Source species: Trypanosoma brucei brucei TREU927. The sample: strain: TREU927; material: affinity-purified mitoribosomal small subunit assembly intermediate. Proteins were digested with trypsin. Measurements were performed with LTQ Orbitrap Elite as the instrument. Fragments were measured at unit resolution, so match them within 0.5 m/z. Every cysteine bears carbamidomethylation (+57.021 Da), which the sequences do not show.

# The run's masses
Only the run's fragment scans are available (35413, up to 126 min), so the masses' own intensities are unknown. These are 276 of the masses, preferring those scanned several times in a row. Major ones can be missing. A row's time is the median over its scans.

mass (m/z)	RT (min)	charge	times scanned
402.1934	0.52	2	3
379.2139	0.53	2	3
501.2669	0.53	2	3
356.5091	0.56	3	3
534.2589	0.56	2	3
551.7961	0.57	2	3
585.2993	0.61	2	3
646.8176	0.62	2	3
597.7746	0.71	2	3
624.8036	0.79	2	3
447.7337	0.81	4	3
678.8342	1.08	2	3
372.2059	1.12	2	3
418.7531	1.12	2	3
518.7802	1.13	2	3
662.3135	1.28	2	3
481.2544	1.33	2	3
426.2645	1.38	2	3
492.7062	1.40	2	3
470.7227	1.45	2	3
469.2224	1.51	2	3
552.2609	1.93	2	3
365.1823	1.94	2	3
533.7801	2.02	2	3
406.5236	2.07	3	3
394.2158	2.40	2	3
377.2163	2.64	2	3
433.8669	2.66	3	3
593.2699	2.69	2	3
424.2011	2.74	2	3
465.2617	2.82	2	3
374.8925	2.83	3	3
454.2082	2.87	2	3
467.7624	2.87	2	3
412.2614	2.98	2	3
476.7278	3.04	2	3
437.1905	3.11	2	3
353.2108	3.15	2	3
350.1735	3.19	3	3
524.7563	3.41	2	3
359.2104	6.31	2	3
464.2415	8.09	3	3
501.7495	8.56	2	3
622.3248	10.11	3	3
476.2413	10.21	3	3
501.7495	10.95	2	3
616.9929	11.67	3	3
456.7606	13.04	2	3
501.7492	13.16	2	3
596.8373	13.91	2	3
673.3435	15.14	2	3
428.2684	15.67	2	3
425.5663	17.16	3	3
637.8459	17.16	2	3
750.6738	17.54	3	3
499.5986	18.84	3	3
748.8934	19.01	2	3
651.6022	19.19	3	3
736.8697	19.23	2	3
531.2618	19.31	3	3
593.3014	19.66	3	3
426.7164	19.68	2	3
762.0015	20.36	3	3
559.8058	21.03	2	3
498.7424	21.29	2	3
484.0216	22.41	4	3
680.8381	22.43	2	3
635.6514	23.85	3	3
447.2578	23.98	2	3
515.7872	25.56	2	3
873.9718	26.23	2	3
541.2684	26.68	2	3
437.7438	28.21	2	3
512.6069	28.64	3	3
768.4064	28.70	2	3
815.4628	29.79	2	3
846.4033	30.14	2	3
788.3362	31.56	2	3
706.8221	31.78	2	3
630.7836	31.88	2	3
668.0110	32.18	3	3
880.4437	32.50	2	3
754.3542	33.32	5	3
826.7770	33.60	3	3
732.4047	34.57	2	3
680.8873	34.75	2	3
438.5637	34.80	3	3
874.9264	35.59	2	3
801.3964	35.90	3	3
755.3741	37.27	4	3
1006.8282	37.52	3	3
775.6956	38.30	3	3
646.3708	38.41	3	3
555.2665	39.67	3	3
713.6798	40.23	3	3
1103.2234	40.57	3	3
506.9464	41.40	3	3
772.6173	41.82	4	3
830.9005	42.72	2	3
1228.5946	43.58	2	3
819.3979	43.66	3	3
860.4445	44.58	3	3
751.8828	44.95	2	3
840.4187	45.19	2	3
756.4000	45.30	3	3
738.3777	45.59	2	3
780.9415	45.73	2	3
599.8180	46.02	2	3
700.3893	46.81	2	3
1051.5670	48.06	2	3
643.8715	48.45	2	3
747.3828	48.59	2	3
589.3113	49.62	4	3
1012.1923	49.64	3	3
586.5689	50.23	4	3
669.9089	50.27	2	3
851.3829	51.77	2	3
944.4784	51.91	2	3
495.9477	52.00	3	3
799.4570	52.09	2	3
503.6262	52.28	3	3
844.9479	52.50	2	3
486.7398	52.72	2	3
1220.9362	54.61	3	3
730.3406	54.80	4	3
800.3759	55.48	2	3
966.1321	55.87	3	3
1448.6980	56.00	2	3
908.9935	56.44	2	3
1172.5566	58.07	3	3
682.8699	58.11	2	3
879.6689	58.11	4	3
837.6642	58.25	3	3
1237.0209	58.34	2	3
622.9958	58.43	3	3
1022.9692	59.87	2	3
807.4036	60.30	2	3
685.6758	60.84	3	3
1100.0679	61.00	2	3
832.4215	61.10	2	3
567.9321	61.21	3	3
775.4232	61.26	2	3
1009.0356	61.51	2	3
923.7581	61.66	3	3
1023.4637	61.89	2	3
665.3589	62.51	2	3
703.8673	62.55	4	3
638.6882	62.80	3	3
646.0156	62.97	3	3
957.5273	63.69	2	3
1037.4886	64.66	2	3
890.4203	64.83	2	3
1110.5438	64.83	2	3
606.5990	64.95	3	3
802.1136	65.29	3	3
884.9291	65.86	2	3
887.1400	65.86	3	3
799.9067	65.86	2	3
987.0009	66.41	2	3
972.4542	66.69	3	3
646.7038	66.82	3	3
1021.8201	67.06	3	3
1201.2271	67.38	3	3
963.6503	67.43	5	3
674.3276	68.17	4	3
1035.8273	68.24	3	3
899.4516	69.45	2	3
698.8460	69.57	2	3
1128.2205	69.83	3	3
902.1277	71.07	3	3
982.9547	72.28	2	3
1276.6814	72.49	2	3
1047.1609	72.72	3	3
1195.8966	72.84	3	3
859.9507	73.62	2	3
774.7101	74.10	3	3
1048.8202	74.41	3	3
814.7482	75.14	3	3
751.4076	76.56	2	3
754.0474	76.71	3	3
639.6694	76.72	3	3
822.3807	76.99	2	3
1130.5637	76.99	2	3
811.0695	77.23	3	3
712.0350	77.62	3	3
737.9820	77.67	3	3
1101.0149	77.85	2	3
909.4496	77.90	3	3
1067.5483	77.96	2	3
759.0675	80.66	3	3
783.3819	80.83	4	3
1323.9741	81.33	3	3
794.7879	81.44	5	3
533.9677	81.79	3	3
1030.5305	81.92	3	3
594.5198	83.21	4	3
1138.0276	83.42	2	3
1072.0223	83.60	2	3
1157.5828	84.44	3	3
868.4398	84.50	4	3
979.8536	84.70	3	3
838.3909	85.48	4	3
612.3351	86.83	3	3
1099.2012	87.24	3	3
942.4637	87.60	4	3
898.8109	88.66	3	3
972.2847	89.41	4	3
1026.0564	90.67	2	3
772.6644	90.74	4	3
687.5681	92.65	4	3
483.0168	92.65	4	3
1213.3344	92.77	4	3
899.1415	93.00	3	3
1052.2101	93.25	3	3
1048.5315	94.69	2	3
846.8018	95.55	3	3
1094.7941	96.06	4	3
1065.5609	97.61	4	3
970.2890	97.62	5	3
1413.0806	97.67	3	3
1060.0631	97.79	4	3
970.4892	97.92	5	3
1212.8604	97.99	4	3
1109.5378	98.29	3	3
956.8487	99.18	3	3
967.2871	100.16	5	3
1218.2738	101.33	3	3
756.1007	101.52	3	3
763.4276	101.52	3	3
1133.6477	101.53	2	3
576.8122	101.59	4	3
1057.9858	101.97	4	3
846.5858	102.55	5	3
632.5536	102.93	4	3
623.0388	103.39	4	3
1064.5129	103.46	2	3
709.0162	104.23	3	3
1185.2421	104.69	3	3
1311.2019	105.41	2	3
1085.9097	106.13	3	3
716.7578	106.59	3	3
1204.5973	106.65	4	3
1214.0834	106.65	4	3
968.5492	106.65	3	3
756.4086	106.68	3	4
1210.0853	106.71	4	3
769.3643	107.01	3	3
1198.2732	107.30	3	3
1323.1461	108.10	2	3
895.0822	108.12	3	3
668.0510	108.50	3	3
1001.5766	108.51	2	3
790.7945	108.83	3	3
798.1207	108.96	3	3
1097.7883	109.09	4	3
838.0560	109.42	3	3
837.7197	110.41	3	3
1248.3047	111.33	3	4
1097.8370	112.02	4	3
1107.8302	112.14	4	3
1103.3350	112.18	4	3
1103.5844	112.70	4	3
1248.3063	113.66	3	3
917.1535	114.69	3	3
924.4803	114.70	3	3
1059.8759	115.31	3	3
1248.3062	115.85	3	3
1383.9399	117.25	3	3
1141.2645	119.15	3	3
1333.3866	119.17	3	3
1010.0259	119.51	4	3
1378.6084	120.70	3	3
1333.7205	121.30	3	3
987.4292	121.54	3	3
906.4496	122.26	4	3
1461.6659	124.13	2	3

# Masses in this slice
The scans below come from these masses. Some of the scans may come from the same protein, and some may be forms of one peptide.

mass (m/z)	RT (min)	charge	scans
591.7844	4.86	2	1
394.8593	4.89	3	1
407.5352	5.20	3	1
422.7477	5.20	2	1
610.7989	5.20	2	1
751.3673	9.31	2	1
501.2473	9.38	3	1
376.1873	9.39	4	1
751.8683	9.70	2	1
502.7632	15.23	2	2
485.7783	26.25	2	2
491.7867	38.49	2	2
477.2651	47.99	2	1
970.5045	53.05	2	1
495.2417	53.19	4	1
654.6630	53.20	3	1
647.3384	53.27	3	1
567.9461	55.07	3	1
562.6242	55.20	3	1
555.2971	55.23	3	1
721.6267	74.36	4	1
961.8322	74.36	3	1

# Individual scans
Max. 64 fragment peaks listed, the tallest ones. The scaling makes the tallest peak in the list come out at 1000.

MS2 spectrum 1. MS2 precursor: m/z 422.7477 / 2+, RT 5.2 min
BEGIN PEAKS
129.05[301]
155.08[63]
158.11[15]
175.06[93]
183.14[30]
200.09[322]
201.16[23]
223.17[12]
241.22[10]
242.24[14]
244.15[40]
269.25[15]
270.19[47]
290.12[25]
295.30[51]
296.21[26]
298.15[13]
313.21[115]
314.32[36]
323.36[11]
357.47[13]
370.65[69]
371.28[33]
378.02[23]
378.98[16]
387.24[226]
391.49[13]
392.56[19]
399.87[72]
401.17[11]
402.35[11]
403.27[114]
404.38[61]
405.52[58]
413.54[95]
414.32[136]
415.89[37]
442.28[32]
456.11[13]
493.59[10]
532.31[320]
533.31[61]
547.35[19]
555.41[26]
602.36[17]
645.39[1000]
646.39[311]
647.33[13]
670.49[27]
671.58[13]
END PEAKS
Interpreted peaks: 175.06 [y1 +R]; 290.12 [y2 +D]; 403.27 [y3 +L]; 532.31 [y4 +E]; 645.39 [y5 +L]; 387.24 [y6(2+) +K]; 200.09 [b2 +AK]; 313.21 [b3 +L]; 442.28 [b4 +E]; 555.41 [b5 +L]; 670.49 [b6 +D]; 183.14 [b2-NH3]; 295.30 [b3-H2O]; 413.54 [precursor-H2O(2+)]; 533.31 [y4+i]; 646.39 [y5+i]; 671.58 [b6+i]
Shortlist: {"AKLELDR": "99%"}

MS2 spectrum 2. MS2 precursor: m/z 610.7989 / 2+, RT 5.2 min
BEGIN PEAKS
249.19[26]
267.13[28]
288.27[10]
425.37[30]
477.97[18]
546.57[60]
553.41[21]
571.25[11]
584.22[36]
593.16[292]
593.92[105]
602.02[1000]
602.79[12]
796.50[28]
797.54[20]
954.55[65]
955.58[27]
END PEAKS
Interpreted peaks: 288.27 [y2 +LR]; 425.37 [y3 +H]; 553.41 [y4 +Q]; 954.55 [y8]; 546.57 [y9(2+) +H]; 267.13 [b2 +EH]; 249.19 [b2-H2O]; 602.02 [precursor-H2O(2+)]; 955.58 [y8+i]
Shortlist: {"EHGTGWQHLR": "99%"}

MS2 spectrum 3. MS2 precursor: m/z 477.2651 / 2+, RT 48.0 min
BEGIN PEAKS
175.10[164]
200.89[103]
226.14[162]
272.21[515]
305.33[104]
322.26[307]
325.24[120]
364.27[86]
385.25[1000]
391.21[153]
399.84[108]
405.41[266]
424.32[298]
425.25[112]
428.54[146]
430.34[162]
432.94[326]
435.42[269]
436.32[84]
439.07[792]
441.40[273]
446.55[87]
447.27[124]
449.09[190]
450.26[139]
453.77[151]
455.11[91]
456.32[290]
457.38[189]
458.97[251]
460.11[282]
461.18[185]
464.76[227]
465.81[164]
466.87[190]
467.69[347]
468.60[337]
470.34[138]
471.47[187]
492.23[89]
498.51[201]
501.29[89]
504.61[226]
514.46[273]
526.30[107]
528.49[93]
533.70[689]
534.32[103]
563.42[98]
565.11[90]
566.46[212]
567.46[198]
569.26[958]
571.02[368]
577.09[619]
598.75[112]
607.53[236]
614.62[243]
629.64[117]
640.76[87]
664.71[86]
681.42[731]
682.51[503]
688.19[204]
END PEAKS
Interpreted peaks: 175.10 [y1 +R]; 272.21 [y2 +P]; 385.25 [y3 +L]; 498.51 [y4 +L]; 226.14 [b2 +[-17.0265]-QN]; 325.24 [b3 +V]; 569.26 [b5 +ML]
Shortlist: {"[-17.0265]-QNVMLLPR": "99%"}

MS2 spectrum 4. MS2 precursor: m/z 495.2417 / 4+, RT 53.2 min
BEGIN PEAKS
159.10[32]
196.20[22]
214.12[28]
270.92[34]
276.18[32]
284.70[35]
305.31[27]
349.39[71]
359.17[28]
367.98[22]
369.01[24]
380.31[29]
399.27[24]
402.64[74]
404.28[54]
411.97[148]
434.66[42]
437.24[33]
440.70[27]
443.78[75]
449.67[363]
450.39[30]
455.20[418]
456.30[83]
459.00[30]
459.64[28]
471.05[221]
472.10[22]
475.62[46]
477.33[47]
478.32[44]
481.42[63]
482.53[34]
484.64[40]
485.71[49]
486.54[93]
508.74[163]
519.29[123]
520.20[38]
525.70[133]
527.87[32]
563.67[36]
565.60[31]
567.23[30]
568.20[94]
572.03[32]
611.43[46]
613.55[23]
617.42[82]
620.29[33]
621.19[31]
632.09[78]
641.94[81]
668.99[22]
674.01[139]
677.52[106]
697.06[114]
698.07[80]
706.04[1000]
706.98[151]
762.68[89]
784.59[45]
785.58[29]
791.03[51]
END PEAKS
Interpreted peaks: 404.28 [y3 +AWK]; 519.29 [y4 +D]; 620.29 [y10(2+)]; 677.52 [y11(2+) +N]; 706.04 [y12(2+) +G]; 762.68 [y13(2+) +L]; 214.12 [b2 +RG]; 455.20 [b5 +PSG]; 568.20 [b6 +L]; 617.42 [b12(2+)]; 674.01 [b13(2+) +L]; 697.06 [y12-H2O(2+)]; 437.24 [b5-H2O]; 159.10 [W immonium]; 456.30 [b5+i]; 520.20 [y4+i]
Shortlist: {"RGPSGLGNNVNELIDAWK with a calcium ion in place of two protons (+37.947 Da) (unlocalised)": "90%"}

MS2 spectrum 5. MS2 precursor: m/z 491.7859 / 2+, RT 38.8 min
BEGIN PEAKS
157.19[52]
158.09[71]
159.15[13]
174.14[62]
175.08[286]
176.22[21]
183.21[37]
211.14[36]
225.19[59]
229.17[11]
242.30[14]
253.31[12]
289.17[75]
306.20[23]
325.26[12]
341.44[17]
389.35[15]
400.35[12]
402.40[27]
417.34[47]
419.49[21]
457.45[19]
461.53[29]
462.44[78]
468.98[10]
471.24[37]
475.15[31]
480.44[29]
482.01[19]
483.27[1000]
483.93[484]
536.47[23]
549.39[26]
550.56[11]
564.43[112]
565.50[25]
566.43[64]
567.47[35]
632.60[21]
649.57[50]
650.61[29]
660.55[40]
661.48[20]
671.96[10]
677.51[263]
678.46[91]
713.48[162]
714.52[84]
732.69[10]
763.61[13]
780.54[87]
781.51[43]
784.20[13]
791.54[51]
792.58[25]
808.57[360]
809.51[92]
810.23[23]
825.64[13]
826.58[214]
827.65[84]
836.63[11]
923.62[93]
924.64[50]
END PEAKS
Interpreted peaks: 175.08 [y1 +R]; 306.20 [y2 +M]; 566.43 [y4 +FL]; 713.48 [y5 +F]; 826.58 [y6 +L]; 417.34 [b3 +RLF]; 564.43 [b4 +F]; 677.51 [b5 +L]; 808.57 [b6 +M]; 157.19 [y1-H2O]; 158.09 [y1-NH3]; 289.17 [y2-NH3]; 402.40 [y3-NH3]; 549.39 [y4-NH3]; 660.55 [b5-NH3]; 791.54 [b6-NH3]; 536.47 [a4]; 649.57 [a5]; 780.54 [a6]; 483.27 [precursor-H2O(2+)]; 550.56 [y4-NH3+i]; 565.50 [b4+i]; 661.48 [b5-NH3+i]; 678.46 [b5+i]; 714.52 [y5+i]; 792.58 [b6-NH3+i]; 827.65 [y6+i]
Shortlist: {"RLFFLMR": "99%"}

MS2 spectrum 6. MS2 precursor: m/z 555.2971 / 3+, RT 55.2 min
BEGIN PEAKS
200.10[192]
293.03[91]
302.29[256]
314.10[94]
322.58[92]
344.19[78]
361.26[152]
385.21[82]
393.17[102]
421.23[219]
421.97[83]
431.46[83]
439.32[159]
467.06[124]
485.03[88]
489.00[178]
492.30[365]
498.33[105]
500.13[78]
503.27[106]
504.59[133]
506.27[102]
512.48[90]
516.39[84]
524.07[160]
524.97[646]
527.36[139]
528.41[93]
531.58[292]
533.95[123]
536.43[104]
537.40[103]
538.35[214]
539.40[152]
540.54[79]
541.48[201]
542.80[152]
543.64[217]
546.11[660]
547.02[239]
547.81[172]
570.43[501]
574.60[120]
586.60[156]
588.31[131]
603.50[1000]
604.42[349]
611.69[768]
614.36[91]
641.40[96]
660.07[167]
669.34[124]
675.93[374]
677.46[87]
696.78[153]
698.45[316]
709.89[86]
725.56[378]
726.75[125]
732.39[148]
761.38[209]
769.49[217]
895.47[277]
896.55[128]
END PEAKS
Interpreted peaks: 393.17 [y3 +AFR]; 506.27 [y4 +L]; 603.50 [y5 +P]; 732.39 [y6 +E]; 895.47 [y7 +Y]; 512.48 [y8(2+) +Q]; 344.19 [b3 +SQQ]; 570.43 [b5 +LL]; 641.40 [b6 +A]; 769.49 [b7 +Q]; 385.21 [b7(2+)]; 467.06 [b8(2+) +Y]; 531.58 [b9(2+) +E]; 439.32 [b4-H2O or y7-H2O(2+)]; 896.55 [y7+i]
Shortlist: {"SQQLLAQYEPLAFR": "99%"}

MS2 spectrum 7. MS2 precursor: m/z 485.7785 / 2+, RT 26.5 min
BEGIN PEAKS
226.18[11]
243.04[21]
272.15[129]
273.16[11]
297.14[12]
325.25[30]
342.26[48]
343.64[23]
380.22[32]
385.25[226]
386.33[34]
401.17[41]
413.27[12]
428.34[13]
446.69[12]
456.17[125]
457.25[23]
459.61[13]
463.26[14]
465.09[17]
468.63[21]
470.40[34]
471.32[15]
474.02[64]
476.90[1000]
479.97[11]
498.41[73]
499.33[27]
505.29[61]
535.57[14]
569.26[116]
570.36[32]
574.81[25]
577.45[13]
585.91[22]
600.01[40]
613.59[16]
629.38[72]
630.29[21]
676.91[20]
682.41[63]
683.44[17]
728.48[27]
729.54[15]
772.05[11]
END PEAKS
Relative to scan 3, this peptide measures about 17.03 Da heavier. The peaks in common include that scan's y2, y3 and y4. Shifted by that mass: scan 3's b2 to 243.04, b3 to 342.26.
Interpreted peaks: 272.15 [y2 +PR]; 385.25 [y3 +L]; 498.41 [y4 +L]; 629.38 [y5 +M]; 728.48 [y6 +V]; 243.04 [b2 +QN]; 342.26 [b3 +V]; 325.25 [b3-NH3]; 456.17 [b4-NH3]; 569.26 [b5-NH3]; 682.41 [b6-NH3]; 476.90 [precursor-H2O(2+)]; 386.33 [y3+i]; 457.25 [b4-NH3+i]; 499.33 [y4+i]; 570.36 [b5-NH3+i]; 630.29 [y5+i]; 683.44 [b6-NH3+i]; 729.54 [y6+i]
Shortlist: {"QNVMLLPR": "99%"}

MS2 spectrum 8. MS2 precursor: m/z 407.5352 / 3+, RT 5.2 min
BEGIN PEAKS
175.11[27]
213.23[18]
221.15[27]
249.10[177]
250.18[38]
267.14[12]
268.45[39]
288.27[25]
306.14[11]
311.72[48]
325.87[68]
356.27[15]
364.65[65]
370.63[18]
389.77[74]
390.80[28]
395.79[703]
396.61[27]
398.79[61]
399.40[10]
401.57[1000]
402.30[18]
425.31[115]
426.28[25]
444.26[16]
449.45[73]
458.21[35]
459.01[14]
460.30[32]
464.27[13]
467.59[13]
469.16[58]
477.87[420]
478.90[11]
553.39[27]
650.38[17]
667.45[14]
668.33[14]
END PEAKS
The same neutral mass as scan 2, at another charge and at about the same time. Shared peaks include that scan's y2, y3 and y4.
Interpreted peaks: 175.11 [y1 +R]; 288.27 [y2 +L]; 425.31 [y3 +H]; 553.39 [y4 +Q]; 449.45 [y7(2+) +TGW]; 477.87 [y8(2+) +G]; 668.33 [b6]; 249.10 [b2-H2O]; 458.21 [b8-H2O(2+)]; 401.57 [precursor-H2O(3+)]; 426.28 [y3+i]
Shortlist: {"EHGTGWQHLR": "99%"}

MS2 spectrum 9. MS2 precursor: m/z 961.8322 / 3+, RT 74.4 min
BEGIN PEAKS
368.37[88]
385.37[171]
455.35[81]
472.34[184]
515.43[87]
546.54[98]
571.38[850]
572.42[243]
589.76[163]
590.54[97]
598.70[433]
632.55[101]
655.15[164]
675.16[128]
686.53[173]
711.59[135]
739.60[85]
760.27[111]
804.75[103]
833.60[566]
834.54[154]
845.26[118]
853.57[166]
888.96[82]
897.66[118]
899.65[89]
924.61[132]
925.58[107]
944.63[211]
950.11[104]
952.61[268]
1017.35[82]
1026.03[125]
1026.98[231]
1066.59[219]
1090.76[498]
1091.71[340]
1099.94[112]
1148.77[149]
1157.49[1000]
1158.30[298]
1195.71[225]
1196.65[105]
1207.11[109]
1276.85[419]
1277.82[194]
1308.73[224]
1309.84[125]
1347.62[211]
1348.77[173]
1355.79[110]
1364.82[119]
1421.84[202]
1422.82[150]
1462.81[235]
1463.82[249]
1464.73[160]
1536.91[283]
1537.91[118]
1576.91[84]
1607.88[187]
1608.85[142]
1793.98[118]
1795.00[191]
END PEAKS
Interpreted peaks: 385.37 [y3 +PLR]; 472.34 [y4 +S]; 571.38 [y5 +V]; 686.53 [y6 +D]; 833.60 [y7 +F]; 1090.76 [y9 +KE]; 1276.85 [y10 +W]; 1462.81 [y12 +DA]; 845.26 [y14(2+) +LI]; 455.35 [b5]; 739.60 [b8 +LGN]; 853.57 [b9 +N]; 952.61 [b10 +V]; 1066.59 [b11 +N]; 1195.71 [b12 +E]; 598.70 [b12(2+)]; 1308.73 [b13 +L]; 655.15 [b13(2+)]; 1421.84 [b14 +I]; 711.59 [b14(2+)]; 1536.91 [b15 +D]; 1607.88 [b16 +A]; 1793.98 [b17 +W]; 897.66 [b17(2+)]; 1026.03 [b19(2+) +KE]; 1099.94 [b20(2+) +F]; 1157.49 [b21(2+) +D]; 944.63 [y8-H2O]; 1017.35 [b19-H2O(2+)]; 924.61 [a10]; 572.42 [y5+i]; 834.54 [y7+i]; 1091.71 [y9+i]; 1196.65 [b12+i]; 1277.82 [y10+i]; 1309.84 [b13+i]; 1422.82 [b14+i]; 1463.82 [y12+i]; 1537.91 [b15+i]; 1608.85 [b16+i]
Shortlist: {"RGPSGLGNNVNELIDAWKEFDVSPLR": "99%"}

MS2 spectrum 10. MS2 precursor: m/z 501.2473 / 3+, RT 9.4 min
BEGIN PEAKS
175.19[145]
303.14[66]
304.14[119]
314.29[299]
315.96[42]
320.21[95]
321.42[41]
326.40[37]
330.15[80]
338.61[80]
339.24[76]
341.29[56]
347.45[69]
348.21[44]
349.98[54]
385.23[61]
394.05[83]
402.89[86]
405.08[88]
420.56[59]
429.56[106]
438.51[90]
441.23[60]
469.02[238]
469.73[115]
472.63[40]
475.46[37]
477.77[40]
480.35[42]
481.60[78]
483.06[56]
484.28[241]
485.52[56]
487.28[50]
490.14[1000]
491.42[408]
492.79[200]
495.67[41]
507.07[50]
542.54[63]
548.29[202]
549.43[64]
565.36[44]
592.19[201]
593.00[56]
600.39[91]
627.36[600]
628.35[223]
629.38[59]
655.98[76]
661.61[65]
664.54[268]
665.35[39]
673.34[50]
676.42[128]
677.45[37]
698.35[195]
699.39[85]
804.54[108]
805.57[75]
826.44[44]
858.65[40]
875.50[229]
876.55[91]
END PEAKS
Interpreted peaks: 175.19 [y1 +R]; 304.14 [y2 +E]; 490.14 [y3 +W]; 627.36 [y4 +H]; 314.29 [y4(2+)]; 698.35 [y5 +A]; 826.44 [y6 +Q]; 477.77 [y7(2+) +Q]; 592.19 [y9(2+) +VE]; 320.21 [b2 +YR]; 548.29 [b4 +VE]; 676.42 [b5 +Q]; 804.54 [b6 +Q]; 402.89 [b6(2+)]; 875.50 [b7 +A]; 438.51 [b7(2+)]; 664.54 [b10(2+) +HWE]; 303.14 [b2-NH3]; 549.43 [b4+i]; 628.35 [y4+i]; 677.45 [b5+i]; 699.39 [y5+i]; 876.55 [b7+i]
Shortlist: {"YRVEQQAHWER": "99%"}

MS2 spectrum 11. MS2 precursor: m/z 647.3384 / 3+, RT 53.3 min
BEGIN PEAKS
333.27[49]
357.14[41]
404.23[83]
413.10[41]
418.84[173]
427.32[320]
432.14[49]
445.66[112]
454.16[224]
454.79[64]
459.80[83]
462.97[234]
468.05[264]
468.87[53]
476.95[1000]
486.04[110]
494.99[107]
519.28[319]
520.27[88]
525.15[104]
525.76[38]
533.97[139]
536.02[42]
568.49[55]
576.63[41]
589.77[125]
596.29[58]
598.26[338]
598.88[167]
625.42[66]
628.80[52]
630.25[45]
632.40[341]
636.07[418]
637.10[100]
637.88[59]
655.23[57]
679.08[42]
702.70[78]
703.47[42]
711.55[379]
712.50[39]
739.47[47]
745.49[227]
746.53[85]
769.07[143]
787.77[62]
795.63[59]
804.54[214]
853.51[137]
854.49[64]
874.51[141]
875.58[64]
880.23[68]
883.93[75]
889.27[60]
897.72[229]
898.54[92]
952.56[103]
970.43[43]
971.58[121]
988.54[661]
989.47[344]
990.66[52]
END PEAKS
Compared with scan 4, the neutral mass is about 37.94 Da lighter. Recurring here: that scan's b6, y3 and y4. Moved by the same mass, divided by the ion's charge: scan 4's b12(2+) to 598.26.
Interpreted peaks: 333.27 [y2 +WK]; 404.23 [y3 +A]; 519.28 [y4 +D]; 632.40 [y5 +I]; 745.49 [y6 +L]; 874.51 [y7 +E]; 988.54 [y8 +N]; 494.99 [y8(2+)]; 568.49 [b6]; 625.42 [b7 +G]; 739.47 [b8 +N]; 853.51 [b9 +N]; 427.32 [b9(2+)]; 952.56 [b10 +V]; 476.95 [b10(2+)]; 533.97 [b11(2+) +N]; 598.26 [b12(2+) +E]; 711.55 [b14(2+) +LI]; 769.07 [b15(2+) +D]; 804.54 [b16(2+) +A]; 897.72 [b17(2+) +W]; 971.58 [y8-NH3]; 520.27 [y4+i]; 746.53 [y6+i]; 854.49 [b9+i]; 875.58 [y7+i]; 989.47 [y8+i]
Shortlist: {"RGPSGLGNNVNELIDAWK": "99%"}

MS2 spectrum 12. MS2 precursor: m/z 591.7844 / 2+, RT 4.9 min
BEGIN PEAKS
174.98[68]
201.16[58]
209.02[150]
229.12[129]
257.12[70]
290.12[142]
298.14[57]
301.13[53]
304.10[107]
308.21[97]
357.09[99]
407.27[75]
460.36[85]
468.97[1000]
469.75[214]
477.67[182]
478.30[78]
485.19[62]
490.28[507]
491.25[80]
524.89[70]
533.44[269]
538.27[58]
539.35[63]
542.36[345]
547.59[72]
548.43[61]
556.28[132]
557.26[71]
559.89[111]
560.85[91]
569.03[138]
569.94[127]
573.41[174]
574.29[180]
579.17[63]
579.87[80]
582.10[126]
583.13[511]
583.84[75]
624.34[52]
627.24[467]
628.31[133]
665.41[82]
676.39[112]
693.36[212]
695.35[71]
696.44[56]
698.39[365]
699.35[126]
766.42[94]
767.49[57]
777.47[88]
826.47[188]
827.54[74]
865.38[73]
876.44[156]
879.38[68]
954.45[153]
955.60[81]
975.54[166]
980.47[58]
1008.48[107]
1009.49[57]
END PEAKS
Against scan 10, the neutral mass is about 319.17 Da lighter. Recurring here: scan 10's y2, y3, y4, y5, y6 and y7(2+). Moved by the same mass: that scan's b4 to 229.12 (b2 here), b5 to 357.09 (b3 here), b6 to 485.19 (b4 here), b7 to 556.28 (b5 here).
Interpreted peaks: 304.10 [y2 +ER]; 490.28 [y3 +W]; 627.24 [y4 +H]; 698.39 [y5 +A]; 826.47 [y6 +Q]; 954.45 [y7 +Q]; 477.67 [y7(2+)]; 542.36 [y8(2+) +E]; 229.12 [b2 +VE]; 357.09 [b3 +Q]; 485.19 [b4 +Q]; 556.28 [b5 +A]; 693.36 [b6 +H]; 879.38 [b7 +W]; 1008.48 [b8 +E]; 468.97 [y7-H2O(2+)]; 533.44 [y8-H2O(2+)]; 538.27 [b5-H2O]; 539.35 [b5-NH3]; 676.39 [b6-NH3]; 201.16 [a2]; 980.47 [a8]; 583.13 [precursor-H2O(2+)]; 491.25 [y3+i]; 628.31 [y4+i]; 699.35 [y5+i]; 827.54 [y6+i]; 955.60 [y7+i]; 1009.49 [b8+i]
Shortlist: {"VEQQAHWER": "99%"}

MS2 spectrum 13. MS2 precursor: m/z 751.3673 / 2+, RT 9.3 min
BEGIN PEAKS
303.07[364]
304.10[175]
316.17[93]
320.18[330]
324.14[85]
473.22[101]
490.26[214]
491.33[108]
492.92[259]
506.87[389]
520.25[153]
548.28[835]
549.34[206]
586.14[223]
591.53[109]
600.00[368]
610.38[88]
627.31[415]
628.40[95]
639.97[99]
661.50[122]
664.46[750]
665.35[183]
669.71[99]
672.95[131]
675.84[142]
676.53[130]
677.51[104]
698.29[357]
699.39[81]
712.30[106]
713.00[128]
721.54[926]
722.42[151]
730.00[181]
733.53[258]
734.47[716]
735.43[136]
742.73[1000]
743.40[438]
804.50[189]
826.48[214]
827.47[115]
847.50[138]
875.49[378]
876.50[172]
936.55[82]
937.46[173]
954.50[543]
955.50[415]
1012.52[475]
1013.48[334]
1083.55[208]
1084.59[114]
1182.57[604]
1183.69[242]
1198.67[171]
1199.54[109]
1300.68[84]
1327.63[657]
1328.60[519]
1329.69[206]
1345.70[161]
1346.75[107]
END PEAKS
The same neutral mass as scan 10, at another charge and at about the same time. Recurring here: scan 10's b4, b6, b7, b10(2+), y3, y4, y5 and y6.
Interpreted peaks: 490.26 [y3 +WER]; 627.31 [y4 +H]; 698.29 [y5 +A]; 826.48 [y6 +Q]; 954.50 [y7 +Q]; 1083.55 [y8 +E]; 1182.57 [y9 +V]; 320.18 [b2 +YR]; 548.28 [b4 +VE]; 804.50 [b6 +QQ]; 875.49 [b7 +A]; 1012.52 [b8 +H]; 506.87 [b8(2+)]; 1198.67 [b9 +W]; 600.00 [b9(2+)]; 1327.63 [b10 +E]; 664.46 [b10(2+)]; 473.22 [y3-NH3]; 610.38 [y4-NH3]; 937.46 [y7-NH3]; 303.07 [b2-NH3]; 520.25 [a4]; 847.50 [a7]; 742.73 [precursor-H2O(2+)]; 549.34 [b4+i]; 628.40 [y4+i]; 699.39 [y5+i]; 827.47 [y6+i]; 876.50 [b7+i]; 955.50 [y7+i]; 1013.48 [b8+i]; 1084.59 [y8+i]; 1183.69 [y9+i]; 1199.54 [b9+i]; 1328.60 [b10+i]
Shortlist: {"YRVEQQAHWER": "99%"}

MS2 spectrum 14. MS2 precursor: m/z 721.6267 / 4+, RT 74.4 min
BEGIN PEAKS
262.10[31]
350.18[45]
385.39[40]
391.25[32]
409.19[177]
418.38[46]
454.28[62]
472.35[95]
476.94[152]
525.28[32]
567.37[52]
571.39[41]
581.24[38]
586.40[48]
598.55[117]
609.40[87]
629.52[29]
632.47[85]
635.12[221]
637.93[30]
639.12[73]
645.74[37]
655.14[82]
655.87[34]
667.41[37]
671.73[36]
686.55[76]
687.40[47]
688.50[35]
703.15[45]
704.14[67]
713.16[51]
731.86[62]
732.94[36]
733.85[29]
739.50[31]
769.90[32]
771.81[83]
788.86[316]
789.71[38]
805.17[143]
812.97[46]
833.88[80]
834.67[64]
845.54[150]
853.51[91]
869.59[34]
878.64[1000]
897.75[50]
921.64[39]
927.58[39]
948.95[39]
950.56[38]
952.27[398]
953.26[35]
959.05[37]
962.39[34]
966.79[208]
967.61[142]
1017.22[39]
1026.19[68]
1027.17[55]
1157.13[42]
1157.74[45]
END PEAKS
The same neutral mass as scan 9, in a different charge state and at about the same time. Shared peaks include scan 9's b13(2+), b17(2+), b19(2+), b21(2+), y3, y4, y5 and y6.
Interpreted peaks: 385.39 [y3 +PLR]; 472.35 [y4 +S]; 571.39 [y5 +V]; 686.55 [y6 +D]; 788.86 [y13(2+)]; 966.79 [y16(2+) +NEL]; 739.50 [b8]; 853.51 [b9 +N]; 476.94 [b10(2+) +V]; 598.55 [b12(2+) +NE]; 655.14 [b13(2+) +L]; 897.75 [b17(2+)]; 1026.19 [b19(2+) +KE]; 1157.13 [b21(2+) +FD]; 771.81 [b21(3+)]; 952.27 [b10 or b18-H2O(2+)]
Shortlist: {"RGPSGLGNNVNELIDAWKEFDVSPLR": "99%"}

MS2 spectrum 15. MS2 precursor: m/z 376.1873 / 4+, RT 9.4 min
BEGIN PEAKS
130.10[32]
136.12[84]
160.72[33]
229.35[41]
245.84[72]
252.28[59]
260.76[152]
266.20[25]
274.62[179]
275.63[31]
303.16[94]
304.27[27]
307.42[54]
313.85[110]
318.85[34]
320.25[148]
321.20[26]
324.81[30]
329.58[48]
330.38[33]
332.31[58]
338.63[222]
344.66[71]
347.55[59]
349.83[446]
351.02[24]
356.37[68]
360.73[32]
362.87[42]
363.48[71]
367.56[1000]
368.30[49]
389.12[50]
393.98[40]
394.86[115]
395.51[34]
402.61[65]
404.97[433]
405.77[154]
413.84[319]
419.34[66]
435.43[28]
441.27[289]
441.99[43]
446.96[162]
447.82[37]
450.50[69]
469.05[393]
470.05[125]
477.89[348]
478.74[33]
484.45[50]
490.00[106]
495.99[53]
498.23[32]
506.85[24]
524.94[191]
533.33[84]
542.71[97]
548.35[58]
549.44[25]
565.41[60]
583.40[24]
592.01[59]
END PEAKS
The same neutral mass as scan 10, at another charge and at about the same time. Shared peaks include that scan's b2, b4, y3 and y7(2+).
Interpreted peaks: 490.00 [y3 +WER]; 349.83 [y5(2+) +AH]; 413.84 [y6(2+) +Q]; 477.89 [y7(2+) +Q]; 542.71 [y8(2+) +E]; 446.96 [y10(3+) +RV]; 320.25 [b2 +YR]; 419.34 [b3 +V]; 548.35 [b4 +E]; 274.62 [b4(2+)]; 338.63 [b5(2+) +Q]; 533.33 [y8-H2O(2+)]; 303.16 [b2-NH3]; 136.12 [Y immonium]; 549.44 [b4+i]
Shortlist: {"YRVEQQAHWER": "99%"}

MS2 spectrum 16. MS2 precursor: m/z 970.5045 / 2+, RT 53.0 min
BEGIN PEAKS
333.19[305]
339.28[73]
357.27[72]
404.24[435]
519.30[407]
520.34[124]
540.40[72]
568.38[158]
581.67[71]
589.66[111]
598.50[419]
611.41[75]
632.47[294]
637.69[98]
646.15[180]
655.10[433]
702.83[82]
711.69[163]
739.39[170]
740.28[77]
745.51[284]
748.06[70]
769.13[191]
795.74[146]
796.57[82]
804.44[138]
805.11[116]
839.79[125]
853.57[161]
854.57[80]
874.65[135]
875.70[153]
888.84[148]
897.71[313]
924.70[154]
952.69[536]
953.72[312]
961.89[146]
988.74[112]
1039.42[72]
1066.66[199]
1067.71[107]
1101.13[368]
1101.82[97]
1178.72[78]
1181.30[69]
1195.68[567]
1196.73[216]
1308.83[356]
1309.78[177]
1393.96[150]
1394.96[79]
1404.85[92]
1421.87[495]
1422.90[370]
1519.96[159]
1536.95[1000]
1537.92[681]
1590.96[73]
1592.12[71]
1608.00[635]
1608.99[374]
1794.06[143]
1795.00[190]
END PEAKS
Same neutral mass as scan 11, at another charge and at about the same time. Shared peaks include scan 11's b17(2+), y2, y3, y4, y5, y6, y7 and y8.
Interpreted peaks: 333.19 [y2 +WK]; 404.24 [y3 +A]; 519.30 [y4 +D]; 632.47 [y5 +I]; 745.51 [y6 +L]; 874.65 [y7 +E]; 988.74 [y8 +N]; 568.38 [b6]; 739.39 [b8 +GN]; 853.57 [b9 +N]; 952.69 [b10 +V]; 1066.66 [b11 +N]; 1195.68 [b12 +E]; 598.50 [b12(2+)]; 1308.83 [b13 +L]; 655.10 [b13(2+)]; 1421.87 [b14 +I]; 1536.95 [b15 +D]; 769.13 [b15(2+)]; 1608.00 [b16 +A]; 804.44 [b16(2+)]; 1794.06 [b17 +W]; 897.71 [b17(2+)]; 1178.72 [b12-NH3]; 1404.85 [b14-NH3]; 1519.96 [b15-NH3]; 1590.96 [b16-NH3]; 540.40 [a6]; 924.70 [a10]; 1393.96 [a14]; 711.69 [b14(2+) or a8]; 961.89 [precursor-H2O(2+)]; 520.34 [y4+i]; 740.28 [b8+i]; 854.57 [b9+i]; 953.72 [b10+i]; 1067.71 [b11+i]; 1196.73 [b12+i]; 1309.78 [b13+i]; 1422.90 [b14+i]; 1537.92 [b15+i]; 1592.12 [b16-NH3+i]; 1608.99 [b16+i]; 1795.00 [b17+i]
Shortlist: {"RGPSGLGNNVNELIDAWK": "99%"}

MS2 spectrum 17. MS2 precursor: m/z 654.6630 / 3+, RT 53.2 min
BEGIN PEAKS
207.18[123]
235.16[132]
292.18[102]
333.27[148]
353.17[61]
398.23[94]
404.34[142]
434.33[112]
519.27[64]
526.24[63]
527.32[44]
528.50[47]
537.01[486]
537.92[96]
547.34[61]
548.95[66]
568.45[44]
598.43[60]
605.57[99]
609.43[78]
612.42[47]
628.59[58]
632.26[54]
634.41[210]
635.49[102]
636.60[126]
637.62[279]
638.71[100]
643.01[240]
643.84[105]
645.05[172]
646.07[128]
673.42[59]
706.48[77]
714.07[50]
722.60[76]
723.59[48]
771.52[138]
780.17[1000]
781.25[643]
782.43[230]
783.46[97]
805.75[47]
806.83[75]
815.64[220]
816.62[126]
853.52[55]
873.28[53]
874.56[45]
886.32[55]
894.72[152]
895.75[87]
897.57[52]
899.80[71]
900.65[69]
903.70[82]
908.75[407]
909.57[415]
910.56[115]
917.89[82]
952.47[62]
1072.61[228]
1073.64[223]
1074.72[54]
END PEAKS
Relative to scan 16, this peptide measures about 21.97 Da heavier. The peaks in common include that scan's b6, b9, b10, y2, y3, y4 and y5. Moved by the same mass, divided by the ion's charge: scan 16's b12(2+) to 609.43, b15(2+) to 780.17, b16(2+) to 815.64, b17(2+) to 908.75.
Interpreted peaks: 333.27 [y2 +WK]; 404.34 [y3 +A]; 519.27 [y4 +D]; 632.26 [y5 +I]; 612.42 [y10(2+)]; 903.70 [y17(2+)]; 398.23 [b4]; 568.45 [b6 +GL]; 853.52 [b9 +GNN]; 952.47 [b10 +V]; 609.43 [b12(2+) +NE[+21.9819]]; 780.17 [b15(2+) +LID]; 815.64 [b16(2+) +A]; 908.75 [b17(2+) +W]
Shortlist: {"RGPSGLGNNVNELIDAWK, carrying a sodium ion in place of a proton (+21.982 Da) at an undetermined site": "90%"}

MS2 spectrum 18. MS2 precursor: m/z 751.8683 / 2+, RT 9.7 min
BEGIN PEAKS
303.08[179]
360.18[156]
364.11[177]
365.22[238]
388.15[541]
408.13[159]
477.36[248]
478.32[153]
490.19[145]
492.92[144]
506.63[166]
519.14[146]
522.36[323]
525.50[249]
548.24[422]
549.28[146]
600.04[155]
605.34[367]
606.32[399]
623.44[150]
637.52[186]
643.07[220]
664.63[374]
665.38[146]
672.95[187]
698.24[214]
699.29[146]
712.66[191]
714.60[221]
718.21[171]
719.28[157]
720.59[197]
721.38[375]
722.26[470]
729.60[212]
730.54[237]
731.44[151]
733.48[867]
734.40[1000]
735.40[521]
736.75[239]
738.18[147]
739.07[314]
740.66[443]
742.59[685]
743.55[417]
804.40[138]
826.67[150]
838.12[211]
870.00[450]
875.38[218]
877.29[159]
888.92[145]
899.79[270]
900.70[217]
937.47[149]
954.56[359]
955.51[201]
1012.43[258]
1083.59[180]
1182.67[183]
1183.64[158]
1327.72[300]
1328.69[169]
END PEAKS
Interpreted peaks: 490.19 [y3 +WER]; 698.24 [y5 +AH]; 826.67 [y6 +Q]; 954.56 [y7 +Q]; 1083.59 [y8 +E]; 1182.67 [y9 +V]; 548.24 [b4]; 804.40 [b6 +QQ]; 875.38 [b7 +A]; 1012.43 [b8 +H]; 600.04 [b9(2+) +W]; 1327.72 [b10 +E]; 664.63 [b10(2+)]; 937.47 [y7-NH3]; 303.08 [b2-NH3]; 742.59 [precursor-H2O(2+)]; 549.28 [b4+i]; 955.51 [y7+i]; 1183.64 [y9+i]; 1328.69 [b10+i]
Shortlist: {"YRVEQQAHWER picked at isotope +1": "99%"}

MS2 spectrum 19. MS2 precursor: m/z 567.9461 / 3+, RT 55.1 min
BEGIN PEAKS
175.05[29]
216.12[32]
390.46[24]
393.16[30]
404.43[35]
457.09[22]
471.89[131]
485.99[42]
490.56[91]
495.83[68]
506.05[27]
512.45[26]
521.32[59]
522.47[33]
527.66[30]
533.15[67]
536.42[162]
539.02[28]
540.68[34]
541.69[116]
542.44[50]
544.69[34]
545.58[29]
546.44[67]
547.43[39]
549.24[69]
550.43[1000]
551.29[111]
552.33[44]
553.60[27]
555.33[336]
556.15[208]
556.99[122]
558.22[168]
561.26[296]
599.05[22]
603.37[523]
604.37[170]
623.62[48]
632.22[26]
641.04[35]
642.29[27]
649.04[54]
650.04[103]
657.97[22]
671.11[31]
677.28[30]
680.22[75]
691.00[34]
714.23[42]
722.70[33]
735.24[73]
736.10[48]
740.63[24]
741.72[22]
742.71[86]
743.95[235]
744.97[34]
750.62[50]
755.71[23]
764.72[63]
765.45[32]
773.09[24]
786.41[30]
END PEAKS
Against scan 6, this peptide measures about 37.95 Da heavier. Recurring here: scan 6's y3 and y5. Shifted by that mass, divided by the ion's charge: that scan's b9(2+) to 550.43.
Interpreted peaks: 175.05 [y1 +R]; 393.16 [y3 +AF]; 603.37 [y5 +PL]; 743.95 [y12(2+)]; 216.12 [b2 +SQ]; 457.09 [b4 +QL]; 550.43 [b9(2+)]; 541.69 [b9-H2O(2+) or b9-NH3(2+)]; 558.22 [y9-NH3(2+) or y9-H2O(2+)]; 604.37 [y5+i]
Shortlist: {"SQQLLAQYEPLAFR and a calcium ion in place of two protons (+37.947 Da), position not fixed by the fragments": "90%"}

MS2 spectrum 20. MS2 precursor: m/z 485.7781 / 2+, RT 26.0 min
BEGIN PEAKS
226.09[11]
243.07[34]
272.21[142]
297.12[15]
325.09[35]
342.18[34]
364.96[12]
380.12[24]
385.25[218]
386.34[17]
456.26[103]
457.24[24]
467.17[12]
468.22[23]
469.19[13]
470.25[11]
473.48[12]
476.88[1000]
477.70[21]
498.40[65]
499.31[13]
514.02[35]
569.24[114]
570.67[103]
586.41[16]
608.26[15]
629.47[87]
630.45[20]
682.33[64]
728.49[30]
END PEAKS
Same precursor as scan 7. Recurring here: that scan's b2, b3, y2, y3, y4, y5 and y6.
Interpreted peaks: 272.21 [y2 +PR]; 385.25 [y3 +L]; 498.40 [y4 +L]; 629.47 [y5 +M]; 728.49 [y6 +V]; 243.07 [b2 +QN]; 342.18 [b3 +V]; 325.09 [b3-NH3]; 456.26 [b4-NH3]; 569.24 [b5-NH3]; 682.33 [b6-NH3]; 476.88 [precursor-H2O(2+)]; 386.34 [y3+i]; 457.24 [b4-NH3+i]; 499.31 [y4+i]; 630.45 [y5+i]
Shortlist: {"QNVMLLPR": "99%"}

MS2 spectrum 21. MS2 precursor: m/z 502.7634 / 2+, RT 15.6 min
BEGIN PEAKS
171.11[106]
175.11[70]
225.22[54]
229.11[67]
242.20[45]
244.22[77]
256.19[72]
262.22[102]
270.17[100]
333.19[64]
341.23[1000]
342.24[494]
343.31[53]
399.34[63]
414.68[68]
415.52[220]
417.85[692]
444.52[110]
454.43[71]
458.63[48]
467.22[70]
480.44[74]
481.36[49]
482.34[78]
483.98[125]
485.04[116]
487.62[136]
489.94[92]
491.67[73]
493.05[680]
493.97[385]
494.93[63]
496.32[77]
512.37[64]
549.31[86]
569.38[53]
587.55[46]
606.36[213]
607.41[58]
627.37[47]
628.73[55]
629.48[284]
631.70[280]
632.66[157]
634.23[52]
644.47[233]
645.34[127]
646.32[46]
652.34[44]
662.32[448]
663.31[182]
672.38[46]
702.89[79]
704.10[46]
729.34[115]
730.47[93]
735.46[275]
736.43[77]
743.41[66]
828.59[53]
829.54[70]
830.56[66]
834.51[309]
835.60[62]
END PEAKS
Interpreted peaks: 175.11 [y1 +R]; 262.22 [y2 +S]; 333.19 [y3 +A]; 493.05 [y4 +C]; 606.36 [y5 +L]; 735.46 [y6 +E]; 834.51 [y7 +V]; 417.85 [y7(2+)]; 171.11 [b2 +AV]; 270.17 [b3 +V]; 399.34 [b4 +E]; 512.37 [b5 +L]; 672.38 [b6 +C]; 743.41 [b7 +A]; 244.22 [y2-H2O]; 242.20 [a3]; 607.41 [y5+i]; 736.43 [y6+i]; 835.60 [y7+i]
Shortlist: {"AVVELCASR": "99%"}

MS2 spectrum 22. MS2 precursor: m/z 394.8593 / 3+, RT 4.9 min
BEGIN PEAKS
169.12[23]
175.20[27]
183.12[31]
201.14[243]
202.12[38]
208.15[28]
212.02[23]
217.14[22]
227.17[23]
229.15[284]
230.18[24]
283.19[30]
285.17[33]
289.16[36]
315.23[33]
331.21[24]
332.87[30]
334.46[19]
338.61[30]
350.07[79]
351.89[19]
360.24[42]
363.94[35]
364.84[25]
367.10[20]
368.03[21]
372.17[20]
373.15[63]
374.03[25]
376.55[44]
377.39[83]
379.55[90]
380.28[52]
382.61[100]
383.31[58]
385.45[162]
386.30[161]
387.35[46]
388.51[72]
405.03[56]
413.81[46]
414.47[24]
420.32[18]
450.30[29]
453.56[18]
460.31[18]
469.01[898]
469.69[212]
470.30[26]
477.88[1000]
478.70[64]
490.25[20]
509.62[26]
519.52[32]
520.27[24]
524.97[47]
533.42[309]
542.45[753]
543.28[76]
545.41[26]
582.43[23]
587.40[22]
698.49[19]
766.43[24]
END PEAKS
The same neutral mass as scan 12, at another charge and at about the same time. Shared peaks include that scan's b2, y3, y7(2+) and y8(2+).
Interpreted peaks: 175.20 [y1 +R]; 490.25 [y3 +WE]; 477.88 [y7(2+)]; 542.45 [y8(2+) +E]; 229.15 [b2 +VE]; 469.01 [y7-H2O(2+)]; 533.42 [y8-H2O(2+)]; 201.14 [a2]
Shortlist: {"VEQQAHWER": "95%"}

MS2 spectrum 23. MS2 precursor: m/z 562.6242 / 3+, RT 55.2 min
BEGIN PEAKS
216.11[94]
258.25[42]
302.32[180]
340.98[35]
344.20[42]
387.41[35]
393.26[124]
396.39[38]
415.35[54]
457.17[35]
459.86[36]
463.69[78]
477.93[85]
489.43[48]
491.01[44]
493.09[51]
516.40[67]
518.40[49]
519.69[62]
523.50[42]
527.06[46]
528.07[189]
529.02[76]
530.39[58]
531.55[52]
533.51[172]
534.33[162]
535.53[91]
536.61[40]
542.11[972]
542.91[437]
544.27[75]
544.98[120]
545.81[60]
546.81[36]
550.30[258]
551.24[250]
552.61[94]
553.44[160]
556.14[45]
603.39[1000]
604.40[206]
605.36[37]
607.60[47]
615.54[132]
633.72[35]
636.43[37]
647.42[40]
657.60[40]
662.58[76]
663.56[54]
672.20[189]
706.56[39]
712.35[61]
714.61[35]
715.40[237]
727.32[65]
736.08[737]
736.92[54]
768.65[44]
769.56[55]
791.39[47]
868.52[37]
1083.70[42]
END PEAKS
Against scan 6, this peptide measures about 21.98 Da heavier. Shared peaks include scan 6's b3, b7, y3 and y5. Moved by the same mass, divided by the ion's charge: scan 6's b9(2+) to 542.11, y8(2+) to 523.50.
Interpreted peaks: 393.26 [y3 +AFR]; 603.39 [y5 +PL]; 302.32 [y5(2+)]; 523.50 [y8(2+) +QYE[+21.9819]]; 615.54 [y10(2+) +LA]; 672.20 [y11(2+) +L]; 736.08 [y12(2+) +Q]; 216.11 [b2 +SQ]; 344.20 [b3 +Q]; 457.17 [b4 +L]; 769.56 [b7 +LAQ]; 1083.70 [b9 +YE[+21.9819]]; 542.11 [b9(2+)]; 647.42 [b11(2+) +PL]; 553.44 [b5-NH3]; 533.51 [b9-H2O(2+)]; 604.40 [y5+i]
Shortlist: {"SQQLLAQYEPLAFR plus a sodium ion in place of a proton (+21.982 Da), site not determined": "90%"}

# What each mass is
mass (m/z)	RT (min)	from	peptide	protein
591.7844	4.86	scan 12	VEQQAHWER	Uncharacterized protein (Q383R2)
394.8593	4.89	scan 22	VEQQAHWER	Uncharacterized protein (Q383R2)
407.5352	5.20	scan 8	EHGTGWQHLR	Uncharacterized protein (Q383R2)
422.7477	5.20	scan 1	AKLELDR	Uncharacterized protein (Q383R2)
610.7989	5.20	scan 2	EHGTGWQHLR	Uncharacterized protein (Q383R2)
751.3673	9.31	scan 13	YRVEQQAHWER	Uncharacterized protein (Q383R2)
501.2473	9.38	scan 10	YRVEQQAHWER	Uncharacterized protein (Q383R2)
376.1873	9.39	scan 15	YRVEQQAHWER	Uncharacterized protein (Q383R2)
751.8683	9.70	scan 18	YRVEQQAHWER picked at isotope +1	Uncharacterized protein (Q383R2)
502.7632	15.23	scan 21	AVVELCASR	Uncharacterized protein (Q383R2)
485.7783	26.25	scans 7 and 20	QNVMLLPR	Uncharacterized protein (Q383R2)
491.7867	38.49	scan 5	RLFFLMR	Uncharacterized protein (Q383R2)
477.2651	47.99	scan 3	[-17.0265]-QNVMLLPR	Uncharacterized protein (Q383R2)
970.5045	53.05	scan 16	RGPSGLGNNVNELIDAWK	Uncharacterized protein (Q383R2)
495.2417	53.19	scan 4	RGPSGLGNNVNELIDAWK, carrying a calcium ion in place of two protons (+37.947 Da) at an undetermined site	Uncharacterized protein (Q383R2)
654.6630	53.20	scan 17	RGPSGLGNNVNELIDAWK and a sodium ion in place of a proton (+21.982 Da), position not fixed by the fragments	Uncharacterized protein (Q383R2)
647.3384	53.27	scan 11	RGPSGLGNNVNELIDAWK	Uncharacterized protein (Q383R2)
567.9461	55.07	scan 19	SQQLLAQYEPLAFR plus a calcium ion in place of two protons (+37.947 Da), site not determined	Uncharacterized protein (Q383R2)
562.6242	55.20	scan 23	SQQLLAQYEPLAFR and a sodium ion in place of a proton (+21.982 Da), position not fixed by the fragments	Uncharacterized protein (Q383R2)
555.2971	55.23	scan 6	SQQLLAQYEPLAFR	Uncharacterized protein (Q383R2)
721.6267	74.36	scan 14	RGPSGLGNNVNELIDAWKEFDVSPLR	Uncharacterized protein (Q383R2)
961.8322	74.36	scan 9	RGPSGLGNNVNELIDAWKEFDVSPLR	Uncharacterized protein (Q383R2)

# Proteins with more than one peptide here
- Scans 1, 2, 3, 4, 5, 6, 7, 8, 9, 10, 11, 12, 13, 14, 15, 16, 17, 18, 19, 20, 21, 22 and 23: 10 peptides of Uncharacterized protein (Tb11.01.1930, Q383R2). These scans cover residues 13-19, 38-44, 49-59, 72-81, 87-117 and 182-207 of its 213 residues.